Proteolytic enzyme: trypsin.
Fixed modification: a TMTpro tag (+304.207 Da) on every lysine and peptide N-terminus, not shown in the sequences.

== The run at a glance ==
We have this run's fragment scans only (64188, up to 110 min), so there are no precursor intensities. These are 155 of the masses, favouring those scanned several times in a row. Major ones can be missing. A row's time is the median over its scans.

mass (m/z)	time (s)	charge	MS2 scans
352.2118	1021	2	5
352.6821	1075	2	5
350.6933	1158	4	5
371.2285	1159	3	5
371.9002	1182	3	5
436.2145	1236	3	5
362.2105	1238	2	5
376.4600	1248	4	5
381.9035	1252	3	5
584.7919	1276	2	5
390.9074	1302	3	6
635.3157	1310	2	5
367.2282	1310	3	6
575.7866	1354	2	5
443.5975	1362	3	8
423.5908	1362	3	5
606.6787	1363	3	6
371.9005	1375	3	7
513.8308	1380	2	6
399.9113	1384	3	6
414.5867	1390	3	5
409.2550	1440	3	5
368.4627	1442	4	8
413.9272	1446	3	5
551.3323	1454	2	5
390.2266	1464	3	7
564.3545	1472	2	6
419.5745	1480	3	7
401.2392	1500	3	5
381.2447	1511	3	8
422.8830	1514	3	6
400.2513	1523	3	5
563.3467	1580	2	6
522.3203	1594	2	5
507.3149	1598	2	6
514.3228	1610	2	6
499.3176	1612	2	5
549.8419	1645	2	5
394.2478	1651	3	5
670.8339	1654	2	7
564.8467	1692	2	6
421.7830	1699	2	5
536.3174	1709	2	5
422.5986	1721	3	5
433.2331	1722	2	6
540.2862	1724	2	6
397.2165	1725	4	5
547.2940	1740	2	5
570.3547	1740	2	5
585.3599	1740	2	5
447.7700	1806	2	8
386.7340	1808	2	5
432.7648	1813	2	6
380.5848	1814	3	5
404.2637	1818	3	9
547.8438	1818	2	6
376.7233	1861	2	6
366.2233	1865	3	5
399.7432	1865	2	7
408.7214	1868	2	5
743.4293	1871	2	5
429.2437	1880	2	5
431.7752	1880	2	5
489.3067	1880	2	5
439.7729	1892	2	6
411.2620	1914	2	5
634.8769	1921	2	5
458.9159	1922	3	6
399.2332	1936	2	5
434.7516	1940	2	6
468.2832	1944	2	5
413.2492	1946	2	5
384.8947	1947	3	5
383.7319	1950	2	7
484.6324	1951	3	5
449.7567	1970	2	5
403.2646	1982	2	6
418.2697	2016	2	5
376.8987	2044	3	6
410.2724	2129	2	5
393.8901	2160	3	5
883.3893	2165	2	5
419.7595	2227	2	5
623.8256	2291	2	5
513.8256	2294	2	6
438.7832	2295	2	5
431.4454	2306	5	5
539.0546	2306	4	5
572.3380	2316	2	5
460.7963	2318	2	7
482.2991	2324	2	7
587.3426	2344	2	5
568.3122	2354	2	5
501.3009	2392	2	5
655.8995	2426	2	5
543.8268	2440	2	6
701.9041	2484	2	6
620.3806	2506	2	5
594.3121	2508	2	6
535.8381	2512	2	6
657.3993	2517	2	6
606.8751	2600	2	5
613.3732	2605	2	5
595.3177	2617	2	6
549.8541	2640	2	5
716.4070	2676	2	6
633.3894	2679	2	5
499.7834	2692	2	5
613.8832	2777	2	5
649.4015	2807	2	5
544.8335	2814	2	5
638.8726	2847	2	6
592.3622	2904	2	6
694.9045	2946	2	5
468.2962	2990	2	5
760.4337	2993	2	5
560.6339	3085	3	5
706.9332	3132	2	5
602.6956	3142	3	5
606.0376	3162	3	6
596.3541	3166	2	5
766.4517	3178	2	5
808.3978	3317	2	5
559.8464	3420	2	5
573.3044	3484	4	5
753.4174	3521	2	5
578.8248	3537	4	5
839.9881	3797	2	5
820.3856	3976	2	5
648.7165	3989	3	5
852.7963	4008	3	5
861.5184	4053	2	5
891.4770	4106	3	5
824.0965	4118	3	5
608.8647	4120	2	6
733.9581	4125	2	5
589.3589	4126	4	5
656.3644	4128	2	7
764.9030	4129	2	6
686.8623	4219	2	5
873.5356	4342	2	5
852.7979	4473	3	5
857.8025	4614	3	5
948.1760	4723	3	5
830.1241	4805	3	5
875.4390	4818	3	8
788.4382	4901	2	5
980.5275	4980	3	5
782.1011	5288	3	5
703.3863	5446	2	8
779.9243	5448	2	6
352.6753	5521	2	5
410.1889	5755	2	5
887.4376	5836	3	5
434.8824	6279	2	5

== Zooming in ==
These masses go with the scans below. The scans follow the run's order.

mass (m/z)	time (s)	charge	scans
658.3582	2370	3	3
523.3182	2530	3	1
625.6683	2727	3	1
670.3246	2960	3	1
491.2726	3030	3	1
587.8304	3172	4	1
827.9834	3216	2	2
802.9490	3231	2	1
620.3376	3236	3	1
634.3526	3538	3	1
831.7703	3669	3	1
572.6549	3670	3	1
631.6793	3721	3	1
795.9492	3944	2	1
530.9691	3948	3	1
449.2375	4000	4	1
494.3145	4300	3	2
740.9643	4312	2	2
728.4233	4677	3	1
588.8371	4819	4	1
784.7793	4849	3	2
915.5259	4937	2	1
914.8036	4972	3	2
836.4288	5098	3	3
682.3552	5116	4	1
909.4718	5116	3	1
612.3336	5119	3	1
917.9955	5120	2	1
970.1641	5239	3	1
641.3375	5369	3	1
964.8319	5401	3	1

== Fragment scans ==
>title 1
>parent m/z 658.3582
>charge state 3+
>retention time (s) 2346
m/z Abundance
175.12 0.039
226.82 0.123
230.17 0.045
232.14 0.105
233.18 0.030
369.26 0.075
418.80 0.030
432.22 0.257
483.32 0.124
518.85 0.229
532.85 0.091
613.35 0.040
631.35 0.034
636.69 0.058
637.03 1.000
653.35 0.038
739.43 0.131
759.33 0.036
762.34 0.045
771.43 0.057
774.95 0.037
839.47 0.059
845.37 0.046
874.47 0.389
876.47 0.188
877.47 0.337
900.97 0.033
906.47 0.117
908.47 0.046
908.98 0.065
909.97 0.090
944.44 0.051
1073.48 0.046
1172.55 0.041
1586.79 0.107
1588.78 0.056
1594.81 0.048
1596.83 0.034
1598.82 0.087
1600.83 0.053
Matched peaks:
y1+ 175.12
y2+ 232.14
y4+ 432.22
y7+ 762.34
b1++ 369.26
b2++ 418.80
b3++ 483.32
b4++ 532.85
b8++ 771.43
y8-CH4SO+ 845.37
y9-CH4SO+ 944.44
y10-CH4SO+ 1073.48
y11-CH4SO+ 1172.55
prec-CH4SO+++ 637.03
Candidates:
1. KVEVM(ox)NTDAEGR (secure)

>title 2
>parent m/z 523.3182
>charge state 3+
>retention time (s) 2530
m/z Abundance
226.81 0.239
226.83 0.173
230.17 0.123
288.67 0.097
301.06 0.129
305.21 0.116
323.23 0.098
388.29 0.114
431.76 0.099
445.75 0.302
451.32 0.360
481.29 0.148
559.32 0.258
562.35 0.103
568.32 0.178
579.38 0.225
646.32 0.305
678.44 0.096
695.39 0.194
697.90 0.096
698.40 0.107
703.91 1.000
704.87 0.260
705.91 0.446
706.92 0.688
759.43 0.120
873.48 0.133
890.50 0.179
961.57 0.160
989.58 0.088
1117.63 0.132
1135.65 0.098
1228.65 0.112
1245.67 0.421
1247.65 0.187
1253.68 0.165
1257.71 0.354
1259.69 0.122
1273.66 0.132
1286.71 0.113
Matched peaks:
y1+ 451.32
y2+ 579.38
y3+ 678.44
b2++ 288.67
b5+ 890.50
b5++ 445.75
b6+ 989.58
b7+ 1117.63
b7++ 559.32
y2-NH3+ 562.35
b4-NH3+ 759.43
b5-NH3+ 873.48
a6+ 961.57
intact tag 305.21
Candidates:
1. RDSINVQK (probable)

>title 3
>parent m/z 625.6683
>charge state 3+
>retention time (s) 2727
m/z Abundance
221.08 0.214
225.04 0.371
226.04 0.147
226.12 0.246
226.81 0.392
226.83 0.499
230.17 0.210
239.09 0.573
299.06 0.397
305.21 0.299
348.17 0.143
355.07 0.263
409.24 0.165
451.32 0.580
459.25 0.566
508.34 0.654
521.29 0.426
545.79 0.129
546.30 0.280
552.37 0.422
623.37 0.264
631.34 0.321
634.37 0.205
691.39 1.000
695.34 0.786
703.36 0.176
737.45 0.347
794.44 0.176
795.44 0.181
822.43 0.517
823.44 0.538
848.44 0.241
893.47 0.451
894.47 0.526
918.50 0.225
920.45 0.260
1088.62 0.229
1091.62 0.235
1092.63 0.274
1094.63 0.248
Matched peaks:
y1+ 451.32
y2+ 552.37
y4+ 737.45
b3+ 695.34
b5+ 920.45
b3-CH4SO+ 631.34
intact tag 305.21
Candidates:
1. M(ox)QDPQFAGQTK (secure)

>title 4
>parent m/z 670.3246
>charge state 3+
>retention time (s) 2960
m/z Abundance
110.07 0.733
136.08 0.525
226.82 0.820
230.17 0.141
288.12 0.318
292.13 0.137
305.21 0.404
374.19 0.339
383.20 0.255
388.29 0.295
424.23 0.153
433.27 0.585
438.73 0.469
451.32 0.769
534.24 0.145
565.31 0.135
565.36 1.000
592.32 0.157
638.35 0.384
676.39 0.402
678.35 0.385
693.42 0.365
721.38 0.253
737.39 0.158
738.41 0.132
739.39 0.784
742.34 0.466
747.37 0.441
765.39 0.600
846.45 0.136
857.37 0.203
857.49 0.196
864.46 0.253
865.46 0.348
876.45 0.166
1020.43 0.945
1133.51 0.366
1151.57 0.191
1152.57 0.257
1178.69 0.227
Matched peaks:
y4+ 534.24
y6+ 742.34
y7+ 857.37
y8+ 1020.43
y9+ 1133.51
b3+ 638.35
b4+ 739.39
b5+ 876.45
b5++ 438.73
b4-H2O+ 721.38
immonium H 110.07
immonium Y 136.08
intact tag 305.21
Candidates:
1. EGFTHIYDAHNNMR (secure)
Looks chimeric with: QMNSVTGEYQNK (3+), giving y1+ 451.32, y2+ 565.36, b3+ 678.35, y3+ 693.42, b4+ 765.39, b5+ 864.46, b8+ 1151.57

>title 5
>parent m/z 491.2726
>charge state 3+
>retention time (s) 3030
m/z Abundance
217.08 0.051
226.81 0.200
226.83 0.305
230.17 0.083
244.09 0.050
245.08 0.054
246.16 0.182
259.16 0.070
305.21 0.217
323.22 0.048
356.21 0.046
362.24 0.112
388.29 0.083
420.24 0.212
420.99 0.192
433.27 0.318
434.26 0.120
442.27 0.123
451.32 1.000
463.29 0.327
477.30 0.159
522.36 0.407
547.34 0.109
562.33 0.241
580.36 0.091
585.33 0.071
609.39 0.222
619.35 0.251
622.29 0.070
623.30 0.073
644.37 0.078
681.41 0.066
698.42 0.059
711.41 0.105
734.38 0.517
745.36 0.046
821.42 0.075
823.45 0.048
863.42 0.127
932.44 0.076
Matched peaks:
y1+ 451.32
y2+ 522.36
y3+ 609.39
b2+ 562.33
b3+ 619.35
b4+ 734.38
b5+ 863.42
b6-H2O+ 932.44
internal-ES 217.08
internal-AGD 244.09
internal-DE 245.08
intact tag 305.21
Candidates:
1. WAGDESAK (secure)

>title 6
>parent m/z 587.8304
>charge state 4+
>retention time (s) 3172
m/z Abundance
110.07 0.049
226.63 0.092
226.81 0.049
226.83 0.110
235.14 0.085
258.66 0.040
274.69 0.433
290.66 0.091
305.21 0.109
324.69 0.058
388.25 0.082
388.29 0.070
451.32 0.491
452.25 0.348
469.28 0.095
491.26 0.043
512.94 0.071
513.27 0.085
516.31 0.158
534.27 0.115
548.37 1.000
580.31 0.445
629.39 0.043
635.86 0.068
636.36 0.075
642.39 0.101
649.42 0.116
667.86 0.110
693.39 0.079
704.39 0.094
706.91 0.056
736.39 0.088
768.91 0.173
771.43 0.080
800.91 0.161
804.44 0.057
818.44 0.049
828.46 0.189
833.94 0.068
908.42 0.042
Matched peaks:
y1+ 451.32
y2+ 548.37
y2++ 274.69
y3+ 649.42
y8++ 642.39
y9++ 706.91
y10++ 771.43
y11++ 828.46
b1+ 452.25
b2+ 580.31
b3+ 693.39
b8++ 667.86
b9++ 736.39
b9+++ 491.26
b10++ 800.91
b10+++ 534.27
b2-CH4SO+ 516.31
b3-CH4SO+ 629.39
immonium H 110.07
intact tag 305.21
Candidates:
1. M(ox)QLNEELRHEVTPK (probable)

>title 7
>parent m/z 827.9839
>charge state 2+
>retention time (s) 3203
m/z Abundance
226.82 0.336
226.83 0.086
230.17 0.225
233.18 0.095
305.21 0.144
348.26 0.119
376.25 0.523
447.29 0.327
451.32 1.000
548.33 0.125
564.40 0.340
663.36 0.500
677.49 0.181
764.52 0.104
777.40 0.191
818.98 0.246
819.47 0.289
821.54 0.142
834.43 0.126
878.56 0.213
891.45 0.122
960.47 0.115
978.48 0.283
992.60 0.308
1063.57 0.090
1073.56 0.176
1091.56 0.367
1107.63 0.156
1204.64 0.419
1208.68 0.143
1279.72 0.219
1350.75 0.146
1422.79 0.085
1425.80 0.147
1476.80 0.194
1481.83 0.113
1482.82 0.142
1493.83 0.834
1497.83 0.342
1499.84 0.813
Matched peaks:
y1+ 451.32
y2+ 564.40
y3+ 677.49
y4+ 764.52
y5+ 821.54
y6+ 878.56
y7+ 992.60
y8+ 1107.63
y9+ 1208.68
y10+ 1279.72
b1+ 376.25
b2+ 447.29
b3+ 548.33
b4+ 663.36
b5+ 777.40
b6+ 834.43
b7+ 891.45
b8+ 978.48
b9+ 1091.56
b10+ 1204.64
b8-H2O+ 960.47
b9-H2O+ 1073.56
a1+ 348.26
a9+ 1063.57
prec-H2O++ 818.98
prec-NH3++ 819.47
intact tag 305.21
Candidates:
1. AATDNGGSLIK (secure)

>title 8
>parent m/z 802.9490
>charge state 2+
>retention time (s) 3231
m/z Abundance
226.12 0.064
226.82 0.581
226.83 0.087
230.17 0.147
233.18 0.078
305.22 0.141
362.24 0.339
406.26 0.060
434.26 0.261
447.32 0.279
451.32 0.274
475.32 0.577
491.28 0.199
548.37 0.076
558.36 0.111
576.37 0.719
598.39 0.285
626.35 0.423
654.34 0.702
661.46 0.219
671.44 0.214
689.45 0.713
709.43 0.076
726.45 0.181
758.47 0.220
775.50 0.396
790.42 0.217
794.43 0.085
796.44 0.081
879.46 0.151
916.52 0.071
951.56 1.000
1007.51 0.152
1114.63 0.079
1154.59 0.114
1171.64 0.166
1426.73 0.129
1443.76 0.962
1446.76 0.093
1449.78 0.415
Matched peaks:
y1+ 451.32
y2+ 598.39
y3+ 726.45
y5+ 951.56
y6+ 1114.63
y7+ 1171.64
b1+ 434.26
b2+ 491.28
b3+ 654.34
b5+ 879.46
b6+ 1007.51
b7+ 1154.59
y3-NH3+ 709.43
a1+ 406.26
a3+ 626.35
prec-NH3++ 794.43
intact tag 305.22
Candidates:
1. EGYPQQFK (secure)

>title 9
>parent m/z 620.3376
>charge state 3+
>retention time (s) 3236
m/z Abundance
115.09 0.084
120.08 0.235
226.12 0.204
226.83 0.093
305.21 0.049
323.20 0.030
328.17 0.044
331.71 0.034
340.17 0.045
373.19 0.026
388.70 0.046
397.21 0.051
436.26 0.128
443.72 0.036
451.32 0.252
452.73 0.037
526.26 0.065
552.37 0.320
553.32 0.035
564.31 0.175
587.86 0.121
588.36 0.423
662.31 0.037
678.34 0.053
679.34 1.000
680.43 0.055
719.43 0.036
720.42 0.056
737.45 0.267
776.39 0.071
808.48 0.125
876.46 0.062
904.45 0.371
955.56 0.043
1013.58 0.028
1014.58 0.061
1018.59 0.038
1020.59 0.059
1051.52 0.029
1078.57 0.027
Against scan 3, the neutral mass is about 15.99 Da lighter. Shared peaks include that scan's y1+, y2+ and y4+. Moved by the same mass: that scan's b3+ to 679.34, b5+ to 904.45.
Matched peaks:
y1+ 451.32
y2+ 552.37
y3+ 680.43
y4+ 737.45
y5+ 808.48
y6+ 955.56
b1+ 436.26
b2+ 564.31
b3+ 679.34
b4+ 776.39
b5+ 904.45
b6+ 1051.52
y3-H2O++ 331.71
y4-H2O+ 719.43
y4-NH3+ 720.42
b3-NH3+ 662.31
a5+ 876.46
internal-PQ 226.12
internal-PQF 373.19
immonium F 120.08
intact tag 305.21
Candidates:
1. MQDPQFAGQTK (secure)

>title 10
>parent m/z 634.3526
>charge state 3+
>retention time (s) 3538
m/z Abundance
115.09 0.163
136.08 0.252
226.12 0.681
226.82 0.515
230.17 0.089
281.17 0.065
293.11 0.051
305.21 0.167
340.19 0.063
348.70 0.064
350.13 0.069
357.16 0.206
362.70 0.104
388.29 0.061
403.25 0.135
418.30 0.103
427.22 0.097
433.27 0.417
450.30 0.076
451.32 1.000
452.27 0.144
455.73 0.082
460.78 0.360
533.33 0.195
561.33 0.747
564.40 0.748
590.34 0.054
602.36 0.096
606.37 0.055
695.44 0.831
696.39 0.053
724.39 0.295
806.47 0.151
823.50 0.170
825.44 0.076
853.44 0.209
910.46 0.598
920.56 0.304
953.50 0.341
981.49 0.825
Matched peaks:
y1+ 451.32
y2+ 564.40
y3+ 695.44
y4+ 823.50
y5+ 920.56
y5++ 460.78
b1+ 433.27
b2+ 561.33
b3+ 724.39
b4+ 853.44
b5+ 910.46
b6+ 981.49
y4-NH3+ 806.47
y5-NH3++ 452.27
a4+ 825.44
a6+ 953.50
internal-PQ 226.12
internal-YE 293.11
internal-YEG 350.13
internal-PQM 357.16
immonium Y 136.08
intact tag 305.21
Candidates:
1. QQYEGAPQMLK (secure)

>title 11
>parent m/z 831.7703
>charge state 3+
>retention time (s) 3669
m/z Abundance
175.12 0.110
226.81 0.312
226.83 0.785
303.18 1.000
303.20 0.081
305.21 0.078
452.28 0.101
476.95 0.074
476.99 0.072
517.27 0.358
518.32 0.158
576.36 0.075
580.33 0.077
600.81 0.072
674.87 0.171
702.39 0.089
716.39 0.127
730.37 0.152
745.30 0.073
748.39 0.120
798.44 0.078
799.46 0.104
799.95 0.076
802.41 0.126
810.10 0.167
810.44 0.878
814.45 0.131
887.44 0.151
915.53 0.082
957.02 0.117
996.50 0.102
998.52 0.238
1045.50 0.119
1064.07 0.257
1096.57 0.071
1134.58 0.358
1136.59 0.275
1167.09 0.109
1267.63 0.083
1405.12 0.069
Matched peaks:
y1+ 175.12
y2+ 303.18
y4+ 517.27
y7+ 802.41
y9+ 998.52
b1+ 452.28
b3+ 730.37
b6++ 674.87
b7++ 748.39
y12-CH4SO+ 1267.63
prec-CH4SO+++ 810.44
intact tag 305.21
Candidates:
1. FYDKEGM(ox)PVVADVDQR (secure)

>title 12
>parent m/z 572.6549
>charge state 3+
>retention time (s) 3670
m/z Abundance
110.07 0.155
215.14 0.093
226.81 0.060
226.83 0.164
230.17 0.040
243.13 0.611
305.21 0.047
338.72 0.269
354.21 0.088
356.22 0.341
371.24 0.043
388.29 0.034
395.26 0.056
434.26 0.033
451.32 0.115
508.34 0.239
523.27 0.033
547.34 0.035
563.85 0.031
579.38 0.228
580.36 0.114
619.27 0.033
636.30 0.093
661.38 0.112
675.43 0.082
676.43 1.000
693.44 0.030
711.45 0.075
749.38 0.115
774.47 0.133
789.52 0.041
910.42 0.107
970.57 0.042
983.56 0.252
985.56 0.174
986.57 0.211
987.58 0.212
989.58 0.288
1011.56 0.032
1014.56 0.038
Matched peaks:
y1+ 451.32
y2+ 580.36
y3+ 693.44
b6+ 910.42
y3-H2O+ 675.43
y3-NH3+ 676.43
y3-NH3++ 338.72
y4-NH3+ 789.52
y4-NH3++ 395.26
internal-LIE 356.22
intact tag 305.21
Candidates:
1. MNTSGN(deam)LIEK (outside chance)
2. MN(deam)TSGNLIEK (outside chance)
These differ only in where the modification sits.

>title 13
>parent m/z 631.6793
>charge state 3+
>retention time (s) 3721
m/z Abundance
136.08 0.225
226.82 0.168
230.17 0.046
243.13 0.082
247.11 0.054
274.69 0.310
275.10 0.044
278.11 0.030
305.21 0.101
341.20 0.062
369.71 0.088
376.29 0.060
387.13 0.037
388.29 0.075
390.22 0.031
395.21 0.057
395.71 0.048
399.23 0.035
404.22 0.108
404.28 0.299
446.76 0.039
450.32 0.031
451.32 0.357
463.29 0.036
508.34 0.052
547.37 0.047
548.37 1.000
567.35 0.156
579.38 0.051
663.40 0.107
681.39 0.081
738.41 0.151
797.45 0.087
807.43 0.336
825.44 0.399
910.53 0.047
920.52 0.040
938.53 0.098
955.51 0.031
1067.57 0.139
Matched peaks:
y1+ 451.32
y2+ 548.37
y2++ 274.69
y3+ 663.40
y5+ 955.51
b1+ 404.28
b2+ 567.35
b3+ 681.39
b4+ 738.41
b5+ 825.44
b6+ 938.53
b7+ 1067.57
b5-H2O+ 807.43
b6-H2O+ 920.52
a1+ 376.29
a5+ 797.45
a6+ 910.53
internal-LE 243.13
internal-YN 278.11
immonium Y 136.08
intact tag 305.21
Candidates:
1. VYNGSLEYDPK (secure)

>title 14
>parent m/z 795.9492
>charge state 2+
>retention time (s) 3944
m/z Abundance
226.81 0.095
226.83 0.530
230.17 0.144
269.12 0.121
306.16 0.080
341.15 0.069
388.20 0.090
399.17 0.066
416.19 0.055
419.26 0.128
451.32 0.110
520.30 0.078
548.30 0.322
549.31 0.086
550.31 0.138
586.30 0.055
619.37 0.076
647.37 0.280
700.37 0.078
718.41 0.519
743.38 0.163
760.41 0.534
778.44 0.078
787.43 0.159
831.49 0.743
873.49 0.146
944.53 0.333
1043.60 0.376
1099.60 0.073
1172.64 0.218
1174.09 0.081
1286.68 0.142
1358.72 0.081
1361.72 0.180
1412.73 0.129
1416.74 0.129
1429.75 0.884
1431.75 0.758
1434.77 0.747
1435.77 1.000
Matched peaks:
y5+ 549.31
y7+ 760.41
y8+ 873.49
y9+ 944.53
y10+ 1043.60
y11+ 1172.64
b1+ 419.26
b2+ 548.30
b3+ 647.37
b4+ 718.41
b5+ 831.49
b8+ 1099.60
y7-NH3+ 743.38
a2+ 520.30
a3+ 619.37
prec-NH3++ 787.43
internal-PNG 269.12
internal-PNGF 416.19
internal-PNGFVA 586.30
Candidates:
1. NEVALPNGFVAR (secure)

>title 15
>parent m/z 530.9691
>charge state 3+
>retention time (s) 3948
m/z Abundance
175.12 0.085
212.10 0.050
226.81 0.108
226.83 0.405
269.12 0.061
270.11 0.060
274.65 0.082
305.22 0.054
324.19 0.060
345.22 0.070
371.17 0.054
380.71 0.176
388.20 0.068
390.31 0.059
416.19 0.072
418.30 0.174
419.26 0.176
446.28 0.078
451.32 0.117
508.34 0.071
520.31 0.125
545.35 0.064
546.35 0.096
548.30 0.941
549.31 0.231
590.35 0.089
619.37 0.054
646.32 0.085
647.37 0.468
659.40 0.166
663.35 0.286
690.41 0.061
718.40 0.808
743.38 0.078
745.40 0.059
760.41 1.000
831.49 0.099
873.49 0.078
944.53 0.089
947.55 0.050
Same neutral mass as scan 14, at another charge and at about the same time. The peaks in common include that scan's b2+, b3+, b4+, b5+, y5+, y7+, y8+ and y9+.
Matched peaks:
y1+ 175.12
y3+ 345.22
y5+ 549.31
y6+ 663.35
y7+ 760.41
y7++ 380.71
y8+ 873.49
y9+ 944.53
b1+ 419.26
b2+ 548.30
b3+ 647.37
b4+ 718.40
b5+ 831.49
y6-NH3+ 646.32
y7-NH3+ 743.38
a2+ 520.31
a3+ 619.37
a4+ 690.41
internal-PN 212.10
internal-PNG 269.12
internal-PNGF 416.19
intact tag 305.22
Candidates:
1. NEVALPNGFVAR (secure)

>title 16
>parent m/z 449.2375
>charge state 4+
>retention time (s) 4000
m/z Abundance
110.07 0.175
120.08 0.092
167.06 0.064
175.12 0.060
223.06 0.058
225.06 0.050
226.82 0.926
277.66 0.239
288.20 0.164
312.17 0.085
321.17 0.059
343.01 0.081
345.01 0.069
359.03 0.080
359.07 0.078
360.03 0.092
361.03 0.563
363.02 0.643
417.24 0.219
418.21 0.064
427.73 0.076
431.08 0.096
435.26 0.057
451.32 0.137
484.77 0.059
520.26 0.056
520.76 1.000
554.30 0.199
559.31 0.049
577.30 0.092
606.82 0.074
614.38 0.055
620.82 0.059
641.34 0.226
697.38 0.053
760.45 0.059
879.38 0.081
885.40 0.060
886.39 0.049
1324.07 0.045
Matched peaks:
y1+ 175.12
y2+ 288.20
y3+ 417.24
y4+ 554.30
y4++ 277.66
y5+ 641.34
y5++ 321.17
b4++ 427.73
b6++ 520.76
b7++ 577.30
b8++ 620.82
y5-H2O++ 312.17
b2-NH3+ 559.31
immonium H 110.07
immonium F 120.08
Candidates:
1. RDFMADISHELR (secure)

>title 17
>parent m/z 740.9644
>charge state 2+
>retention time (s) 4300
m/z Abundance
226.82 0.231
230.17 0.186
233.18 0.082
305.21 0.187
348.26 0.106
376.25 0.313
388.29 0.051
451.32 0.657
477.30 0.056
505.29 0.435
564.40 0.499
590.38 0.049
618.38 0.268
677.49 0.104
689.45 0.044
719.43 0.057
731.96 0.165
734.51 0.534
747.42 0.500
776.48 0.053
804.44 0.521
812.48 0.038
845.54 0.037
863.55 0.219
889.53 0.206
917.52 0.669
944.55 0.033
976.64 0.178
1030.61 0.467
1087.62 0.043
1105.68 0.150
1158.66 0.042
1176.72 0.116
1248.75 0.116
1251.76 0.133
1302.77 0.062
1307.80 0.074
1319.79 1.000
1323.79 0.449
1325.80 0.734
Matched peaks:
y1+ 451.32
y2+ 564.40
y3+ 677.49
y4+ 734.51
y5+ 863.55
y6+ 976.64
y7+ 1105.68
b1+ 376.25
b2+ 505.29
b3+ 618.38
b4+ 747.42
b5+ 804.44
b6+ 917.52
b7+ 1030.61
y5-H2O+ 845.54
a1+ 348.26
a2+ 477.30
a3+ 590.38
a4+ 719.43
a6+ 889.53
prec-H2O++ 731.96
intact tag 305.21
Candidates:
1. AELEGIIK (secure)

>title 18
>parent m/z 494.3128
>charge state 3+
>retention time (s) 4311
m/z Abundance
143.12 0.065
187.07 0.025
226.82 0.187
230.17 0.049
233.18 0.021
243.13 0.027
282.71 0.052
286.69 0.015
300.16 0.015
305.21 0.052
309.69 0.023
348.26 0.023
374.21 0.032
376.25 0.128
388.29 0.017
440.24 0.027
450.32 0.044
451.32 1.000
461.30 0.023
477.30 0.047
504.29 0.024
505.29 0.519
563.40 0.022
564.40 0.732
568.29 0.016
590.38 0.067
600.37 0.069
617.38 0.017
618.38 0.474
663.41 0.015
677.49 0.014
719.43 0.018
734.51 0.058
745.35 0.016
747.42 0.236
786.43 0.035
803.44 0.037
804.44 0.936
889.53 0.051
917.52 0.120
The same neutral mass as scan 17, at another charge and at about the same time. Recurring here: scan 17's b3+, b4+, b5+, b6+, y1+, y2+, y3+ and y4+.
Matched peaks:
y1+ 451.32
y2+ 564.40
y2++ 282.71
y3+ 677.49
y4+ 734.51
b1+ 376.25
b2+ 505.29
b3+ 618.38
b4+ 747.42
b5+ 804.44
b6+ 917.52
b3-H2O+ 600.37
b5-H2O+ 786.43
a1+ 348.26
a2+ 477.30
a3+ 590.38
a4+ 719.43
a6+ 889.53
internal-EG 187.07
internal-EL 243.13
internal-LEG 300.16
intact tag 305.21
Candidates:
1. AELEGIIK (secure)

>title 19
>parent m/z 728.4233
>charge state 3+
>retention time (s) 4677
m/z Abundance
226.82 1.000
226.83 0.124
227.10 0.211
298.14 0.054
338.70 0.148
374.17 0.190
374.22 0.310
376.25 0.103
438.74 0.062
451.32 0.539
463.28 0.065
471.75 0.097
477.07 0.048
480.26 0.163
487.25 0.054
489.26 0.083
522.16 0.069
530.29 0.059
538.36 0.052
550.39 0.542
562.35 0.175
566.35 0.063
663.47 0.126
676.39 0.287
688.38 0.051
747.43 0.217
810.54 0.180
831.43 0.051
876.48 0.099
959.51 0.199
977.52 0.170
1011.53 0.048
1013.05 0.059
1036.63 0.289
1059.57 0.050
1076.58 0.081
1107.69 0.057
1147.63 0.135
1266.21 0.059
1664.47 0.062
Matched peaks:
y1+ 451.32
y2+ 550.39
y3+ 663.47
y4+ 810.54
y6+ 1036.63
y7+ 1107.69
b1+ 376.25
b2+ 463.28
b3+ 562.35
b4+ 676.39
b5+ 747.43
b6+ 876.48
b7+ 977.52
b8+ 1076.58
b9+ 1147.63
b7-H2O+ 959.51
b8-NH3+ 1059.57
internal-PE 227.10
internal-APE 298.14
internal-PEF 374.17
Candidates:
1. ASVNAETVAPEFIVK (secure)

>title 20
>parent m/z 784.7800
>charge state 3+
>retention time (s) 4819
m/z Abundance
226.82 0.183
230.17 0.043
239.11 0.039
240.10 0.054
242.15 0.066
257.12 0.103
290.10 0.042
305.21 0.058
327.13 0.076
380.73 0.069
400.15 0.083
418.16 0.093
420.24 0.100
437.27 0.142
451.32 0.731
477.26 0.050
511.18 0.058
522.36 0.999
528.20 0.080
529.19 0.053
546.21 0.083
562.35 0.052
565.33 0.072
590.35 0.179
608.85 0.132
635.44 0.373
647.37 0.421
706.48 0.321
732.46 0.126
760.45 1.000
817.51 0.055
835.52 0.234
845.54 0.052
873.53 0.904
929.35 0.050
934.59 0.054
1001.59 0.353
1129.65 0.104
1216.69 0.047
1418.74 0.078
Matched peaks:
y1+ 451.32
y2+ 522.36
y3+ 635.44
y4+ 706.48
y5+ 835.52
y6+ 934.59
b1+ 420.24
b2+ 477.26
b3+ 590.35
b4+ 647.37
b5+ 760.45
b6+ 873.53
b7+ 1001.59
b8+ 1129.65
b9+ 1216.69
b11+ 1418.74
y5-H2O+ 817.51
a3+ 562.35
a5+ 732.46
a6+ 845.54
internal-IQ 242.15
internal-QQ 257.12
internal-SSD 290.10
internal-QSSD 418.16
intact tag 305.21
Candidates:
1. DGLGLIQQSSDVEALAK (secure)

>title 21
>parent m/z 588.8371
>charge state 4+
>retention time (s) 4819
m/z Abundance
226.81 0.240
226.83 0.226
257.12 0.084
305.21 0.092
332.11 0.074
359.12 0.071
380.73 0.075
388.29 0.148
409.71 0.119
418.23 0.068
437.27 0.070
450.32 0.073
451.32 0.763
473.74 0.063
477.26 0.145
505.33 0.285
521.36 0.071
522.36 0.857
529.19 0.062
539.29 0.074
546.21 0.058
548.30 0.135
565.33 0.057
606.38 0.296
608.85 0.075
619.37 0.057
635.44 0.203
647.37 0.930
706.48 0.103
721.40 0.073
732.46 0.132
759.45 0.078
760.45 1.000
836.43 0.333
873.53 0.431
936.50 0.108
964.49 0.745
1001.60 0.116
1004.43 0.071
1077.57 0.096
Same neutral mass as scan 20, in a different charge state and at about the same time. Recurring here: that scan's b4+, b5+, b6+, b7+, y1+, y2+, y3+ and y4+.
Matched peaks:
y1+ 451.32
y2+ 522.36
y3+ 635.44
y4+ 706.48
b2+ 477.26
b4+ 647.37
b5+ 760.45
b6+ 873.53
b7+ 1001.60
y2-NH3+ 505.33
a4+ 619.37
a5+ 732.46
internal-QQ 257.12
intact tag 305.21
Candidates:
1. DGLGLIQQSSDVEALAK (secure)

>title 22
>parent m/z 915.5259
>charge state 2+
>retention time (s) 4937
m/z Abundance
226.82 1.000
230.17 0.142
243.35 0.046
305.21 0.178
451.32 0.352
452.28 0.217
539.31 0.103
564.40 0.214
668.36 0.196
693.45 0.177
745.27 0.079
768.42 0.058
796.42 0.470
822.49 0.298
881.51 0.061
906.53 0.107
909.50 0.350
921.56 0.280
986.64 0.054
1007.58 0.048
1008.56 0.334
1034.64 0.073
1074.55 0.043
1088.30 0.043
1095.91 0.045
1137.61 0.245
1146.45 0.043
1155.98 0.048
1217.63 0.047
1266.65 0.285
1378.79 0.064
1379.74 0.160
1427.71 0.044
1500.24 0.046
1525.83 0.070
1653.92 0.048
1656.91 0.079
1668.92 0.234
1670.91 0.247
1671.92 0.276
Matched peaks:
y1+ 451.32
y2+ 564.40
y3+ 693.45
y4+ 822.49
y5+ 921.56
y6+ 1034.64
b1+ 452.28
b2+ 539.31
b3+ 668.36
b4+ 796.42
b5+ 909.50
b6+ 1008.56
b7+ 1137.61
b8+ 1266.65
b9+ 1379.74
a4+ 768.42
a5+ 881.51
prec-H2O++ 906.53
intact tag 305.21
Candidates:
1. FSEQIVEELK (secure)

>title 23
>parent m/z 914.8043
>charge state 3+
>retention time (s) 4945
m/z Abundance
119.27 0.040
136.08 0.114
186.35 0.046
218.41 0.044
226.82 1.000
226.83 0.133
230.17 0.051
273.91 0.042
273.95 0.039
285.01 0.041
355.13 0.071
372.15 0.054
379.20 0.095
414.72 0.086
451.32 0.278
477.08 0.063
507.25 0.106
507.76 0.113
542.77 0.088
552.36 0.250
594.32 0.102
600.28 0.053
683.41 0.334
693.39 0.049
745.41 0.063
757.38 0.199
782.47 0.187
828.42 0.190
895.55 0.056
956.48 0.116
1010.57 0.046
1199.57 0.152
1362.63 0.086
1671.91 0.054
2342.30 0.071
Matched peaks:
y1+ 451.32
y2+ 552.36
y3+ 683.41
y4+ 782.47
y5+ 895.55
y6+ 1010.57
b3+ 594.32
b4+ 757.38
b5+ 828.42
b6+ 956.48
b9+ 1199.57
b10+ 1362.63
b4-CH4SO+ 693.39
internal-QGAD 372.15
immonium Y 136.08
Candidates:
1. AM(ox)AYAQGADYLEQDLVMTK (secure)

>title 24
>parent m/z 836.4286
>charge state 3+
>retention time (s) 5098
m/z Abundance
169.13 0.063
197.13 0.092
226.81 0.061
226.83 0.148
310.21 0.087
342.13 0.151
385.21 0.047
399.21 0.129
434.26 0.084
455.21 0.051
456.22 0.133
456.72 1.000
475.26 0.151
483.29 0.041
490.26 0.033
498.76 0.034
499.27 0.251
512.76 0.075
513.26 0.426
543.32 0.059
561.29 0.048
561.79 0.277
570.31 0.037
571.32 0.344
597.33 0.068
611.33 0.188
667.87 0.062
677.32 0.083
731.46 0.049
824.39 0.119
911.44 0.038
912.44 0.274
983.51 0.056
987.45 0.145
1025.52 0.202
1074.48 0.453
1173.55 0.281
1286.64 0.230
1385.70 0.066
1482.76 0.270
Matched peaks:
y4+ 475.26
y6+ 677.32
y7+ 824.39
y8+ 987.45
y9+ 1074.48
y10+ 1173.55
y11+ 1286.64
y12+ 1385.70
y13+ 1482.76
b1+ 434.26
b2+ 571.32
b4++ 399.21
b5+ 912.44
b5++ 456.72
b6+ 1025.52
b6++ 513.26
b7++ 561.79
b8++ 611.33
b9++ 667.87
a2+ 543.32
internal-PV-CO 169.13
internal-PV 197.13
internal-IPV 310.21
internal-PED 342.13
internal-PEDI 455.21
Candidates:
1. EHPEDIPVLVSYFSDNVSR (secure)

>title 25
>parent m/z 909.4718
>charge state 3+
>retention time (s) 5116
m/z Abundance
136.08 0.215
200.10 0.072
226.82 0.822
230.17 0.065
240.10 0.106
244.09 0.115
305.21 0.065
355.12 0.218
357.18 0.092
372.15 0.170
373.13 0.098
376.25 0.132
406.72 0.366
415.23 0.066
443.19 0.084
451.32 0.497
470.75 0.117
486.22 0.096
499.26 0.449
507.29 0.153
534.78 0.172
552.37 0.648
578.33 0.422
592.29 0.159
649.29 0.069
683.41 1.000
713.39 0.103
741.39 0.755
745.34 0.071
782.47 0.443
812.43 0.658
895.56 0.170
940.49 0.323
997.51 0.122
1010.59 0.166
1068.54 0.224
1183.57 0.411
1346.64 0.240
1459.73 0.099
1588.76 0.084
Compared with scan 23, this peptide measures about 16.00 Da lighter. Recurring here: that scan's y1+, y2+, y3+, y4+, y5+ and y6+. Shifted by that mass: scan 23's b3+ to 578.33, b4+ to 741.39, b5+ to 812.43, b6+ to 940.49, b9+ to 1183.57.
Matched peaks:
y1+ 451.32
y2+ 552.37
y3+ 683.41
y4+ 782.47
y5+ 895.56
y6+ 1010.59
b1+ 376.25
b2+ 507.29
b3+ 578.33
b4+ 741.39
b5+ 812.43
b6+ 940.49
b7+ 997.51
b8+ 1068.54
b9+ 1183.57
b10+ 1346.64
b11+ 1459.73
b12+ 1588.76
a4+ 713.39
internal-AQ 200.10
internal-QD 244.09
internal-EQD-H2O 355.12
internal-QDL 357.18
internal-QGAD 372.15
internal-EQD 373.13
internal-LEQD 486.22
immonium Y 136.08
intact tag 305.21
Candidates:
1. AMAYAQGADYLEQDLVMTK (secure)

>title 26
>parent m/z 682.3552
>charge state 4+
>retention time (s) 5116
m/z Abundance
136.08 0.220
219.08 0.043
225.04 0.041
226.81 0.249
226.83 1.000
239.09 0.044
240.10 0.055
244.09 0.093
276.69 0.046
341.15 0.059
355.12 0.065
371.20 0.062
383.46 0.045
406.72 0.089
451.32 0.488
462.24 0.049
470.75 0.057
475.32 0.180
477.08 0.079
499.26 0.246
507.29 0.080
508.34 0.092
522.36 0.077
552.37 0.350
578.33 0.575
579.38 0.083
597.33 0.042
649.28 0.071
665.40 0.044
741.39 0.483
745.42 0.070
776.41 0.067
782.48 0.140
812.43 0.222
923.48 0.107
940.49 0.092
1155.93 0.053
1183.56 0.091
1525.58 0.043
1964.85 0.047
Same neutral mass as scan 25, in a different charge state and at about the same time. Shared peaks include that scan's b3+, b4+, b5+, b6+, b9+, y1+, y2+ and y4+.
Matched peaks:
y1+ 451.32
y2+ 552.37
y2++ 276.69
y4+ 782.48
b2+ 507.29
b3+ 578.33
b4+ 741.39
b5+ 812.43
b6+ 940.49
b9+ 1183.56
y3-H2O+ 665.40
internal-QD 244.09
immonium Y 136.08
Candidates:
1. AMAYAQGADYLEQDLVMTK (secure)

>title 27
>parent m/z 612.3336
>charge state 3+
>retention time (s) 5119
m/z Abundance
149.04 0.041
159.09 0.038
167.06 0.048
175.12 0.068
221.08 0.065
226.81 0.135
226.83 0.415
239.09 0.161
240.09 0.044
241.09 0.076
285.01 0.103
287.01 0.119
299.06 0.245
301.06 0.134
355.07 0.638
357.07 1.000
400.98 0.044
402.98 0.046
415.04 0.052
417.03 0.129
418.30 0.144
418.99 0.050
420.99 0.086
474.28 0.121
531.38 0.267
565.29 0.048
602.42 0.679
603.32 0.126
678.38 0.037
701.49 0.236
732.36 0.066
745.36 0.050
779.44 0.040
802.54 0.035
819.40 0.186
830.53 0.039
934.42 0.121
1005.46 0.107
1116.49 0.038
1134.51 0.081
Matched peaks:
y1+ 175.12
y3+ 474.28
y4+ 603.32
y5+ 732.36
y6+ 819.40
y7+ 934.42
y8+ 1005.46
y9+ 1134.51
b1+ 418.30
b2+ 531.38
b3+ 602.42
b4+ 701.49
b5+ 830.53
y9-H2O+ 1116.49
immonium W 159.09
Candidates:
1. LLAVEADSEEWIR (secure)

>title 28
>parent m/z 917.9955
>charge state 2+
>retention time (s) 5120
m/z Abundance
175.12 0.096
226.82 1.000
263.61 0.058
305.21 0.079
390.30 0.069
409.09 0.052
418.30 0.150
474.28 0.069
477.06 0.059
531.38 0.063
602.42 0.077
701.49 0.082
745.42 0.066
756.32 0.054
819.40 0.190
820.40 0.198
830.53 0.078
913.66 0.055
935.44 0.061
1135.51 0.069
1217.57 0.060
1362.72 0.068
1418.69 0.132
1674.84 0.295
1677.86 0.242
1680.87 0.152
The same neutral mass as scan 27, at another charge and at about the same time. The peaks in common include scan 27's b1+, b2+, b3+, b4+, b5+, y1+, y3+ and y6+.
Matched peaks:
y1+ 175.12
y3+ 474.28
y6+ 819.40
b1+ 418.30
b2+ 531.38
b3+ 602.42
b4+ 701.49
b5+ 830.53
a1+ 390.30
intact tag 305.21
y6+ iso1 820.40
Candidates:
1. LLAVEADSEEWIR (secure)

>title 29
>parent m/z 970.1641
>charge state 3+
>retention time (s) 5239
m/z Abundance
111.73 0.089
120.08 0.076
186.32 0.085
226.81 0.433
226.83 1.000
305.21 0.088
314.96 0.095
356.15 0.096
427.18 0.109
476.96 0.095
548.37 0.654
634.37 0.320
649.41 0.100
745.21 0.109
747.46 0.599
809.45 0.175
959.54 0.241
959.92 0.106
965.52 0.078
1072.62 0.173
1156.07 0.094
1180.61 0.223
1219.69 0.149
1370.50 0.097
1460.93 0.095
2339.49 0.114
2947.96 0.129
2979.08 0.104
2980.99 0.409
Matched peaks:
y2+ 548.37
y3+ 649.41
y6+ 965.52
b3+ 634.37
b4+ 747.46
b6+ 959.54
b7+ 1072.62
b8+ 1219.69
immonium F 120.08
intact tag 305.21
Candidates:
1. TVELPDLFIGEM(ox)DYDSNTPK (probable)

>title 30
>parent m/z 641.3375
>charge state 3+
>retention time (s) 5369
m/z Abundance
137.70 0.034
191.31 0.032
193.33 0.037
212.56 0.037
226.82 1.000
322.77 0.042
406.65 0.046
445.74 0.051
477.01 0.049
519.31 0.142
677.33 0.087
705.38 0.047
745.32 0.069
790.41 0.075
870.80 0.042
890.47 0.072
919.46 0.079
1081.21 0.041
Matched peaks:
y5+ 677.33
y6+ 790.41
y7+ 919.46
b2+ 519.31
b3+ 705.38
b5+ 890.47
Candidates:
1. VDWQGLEIIEEMR (secure)

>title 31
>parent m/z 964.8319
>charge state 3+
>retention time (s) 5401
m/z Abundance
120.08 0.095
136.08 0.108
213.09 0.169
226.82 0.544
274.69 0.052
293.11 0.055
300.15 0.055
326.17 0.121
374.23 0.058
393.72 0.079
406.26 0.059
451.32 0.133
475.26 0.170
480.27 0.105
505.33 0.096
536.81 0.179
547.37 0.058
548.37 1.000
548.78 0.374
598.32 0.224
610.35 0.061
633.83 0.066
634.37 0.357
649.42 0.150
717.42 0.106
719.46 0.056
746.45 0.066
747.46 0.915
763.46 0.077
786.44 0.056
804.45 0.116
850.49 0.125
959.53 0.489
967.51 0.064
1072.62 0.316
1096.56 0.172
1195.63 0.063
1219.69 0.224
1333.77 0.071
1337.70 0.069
Compared with scan 29, this peptide measures about 16.00 Da lighter. Recurring here: that scan's b3+, b4+, b6+, b7+, b8+, y2+ and y3+.
Matched peaks:
y1+ 451.32
y2+ 548.37
y2++ 274.69
y3+ 649.42
y4+ 763.46
y5+ 850.49
b1+ 406.26
b2+ 505.33
b3+ 634.37
b4+ 747.46
b6+ 959.53
b7+ 1072.62
b8+ 1219.69
a4+ 719.46
internal-PD 213.09
internal-IGE 300.15
internal-LPD 326.17
immonium F 120.08
immonium Y 136.08
Candidates:
1. TVELPDLFIGEMDYDSNTPK (secure)

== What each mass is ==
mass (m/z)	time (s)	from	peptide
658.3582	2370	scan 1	KVEVM(ox)NTDAEGR
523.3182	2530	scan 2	RDSINVQK
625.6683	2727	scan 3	M(ox)QDPQFAGQTK
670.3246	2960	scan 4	EGFTHIYDAHNNMR
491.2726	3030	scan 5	WAGDESAK
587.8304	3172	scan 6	M(ox)QLNEELRHEVTPK
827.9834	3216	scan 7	AATDNGGSLIK
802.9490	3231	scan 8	EGYPQQFK
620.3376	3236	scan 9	MQDPQFAGQTK
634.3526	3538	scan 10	QQYEGAPQMLK
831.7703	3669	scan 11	FYDKEGM(ox)PVVADVDQR
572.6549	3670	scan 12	MNTSGN(deam)LIEK (only a guess)
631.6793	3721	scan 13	VYNGSLEYDPK
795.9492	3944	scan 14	NEVALPNGFVAR
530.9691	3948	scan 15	NEVALPNGFVAR
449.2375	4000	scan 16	RDFMADISHELR
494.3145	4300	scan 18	AELEGIIK
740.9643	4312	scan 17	AELEGIIK
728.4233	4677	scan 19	ASVNAETVAPEFIVK
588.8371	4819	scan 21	DGLGLIQQSSDVEALAK
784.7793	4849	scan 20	DGLGLIQQSSDVEALAK
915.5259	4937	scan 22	FSEQIVEELK
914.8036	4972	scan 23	AM(ox)AYAQGADYLEQDLVMTK
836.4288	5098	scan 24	EHPEDIPVLVSYFSDNVSR
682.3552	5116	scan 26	AMAYAQGADYLEQDLVMTK
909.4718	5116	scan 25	AMAYAQGADYLEQDLVMTK
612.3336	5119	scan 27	LLAVEADSEEWIR
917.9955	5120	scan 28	LLAVEADSEEWIR
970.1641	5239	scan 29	TVELPDLFIGEM(ox)DYDSNTPK
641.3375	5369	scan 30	VDWQGLEIIEEMR
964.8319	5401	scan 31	TVELPDLFIGEMDYDSNTPK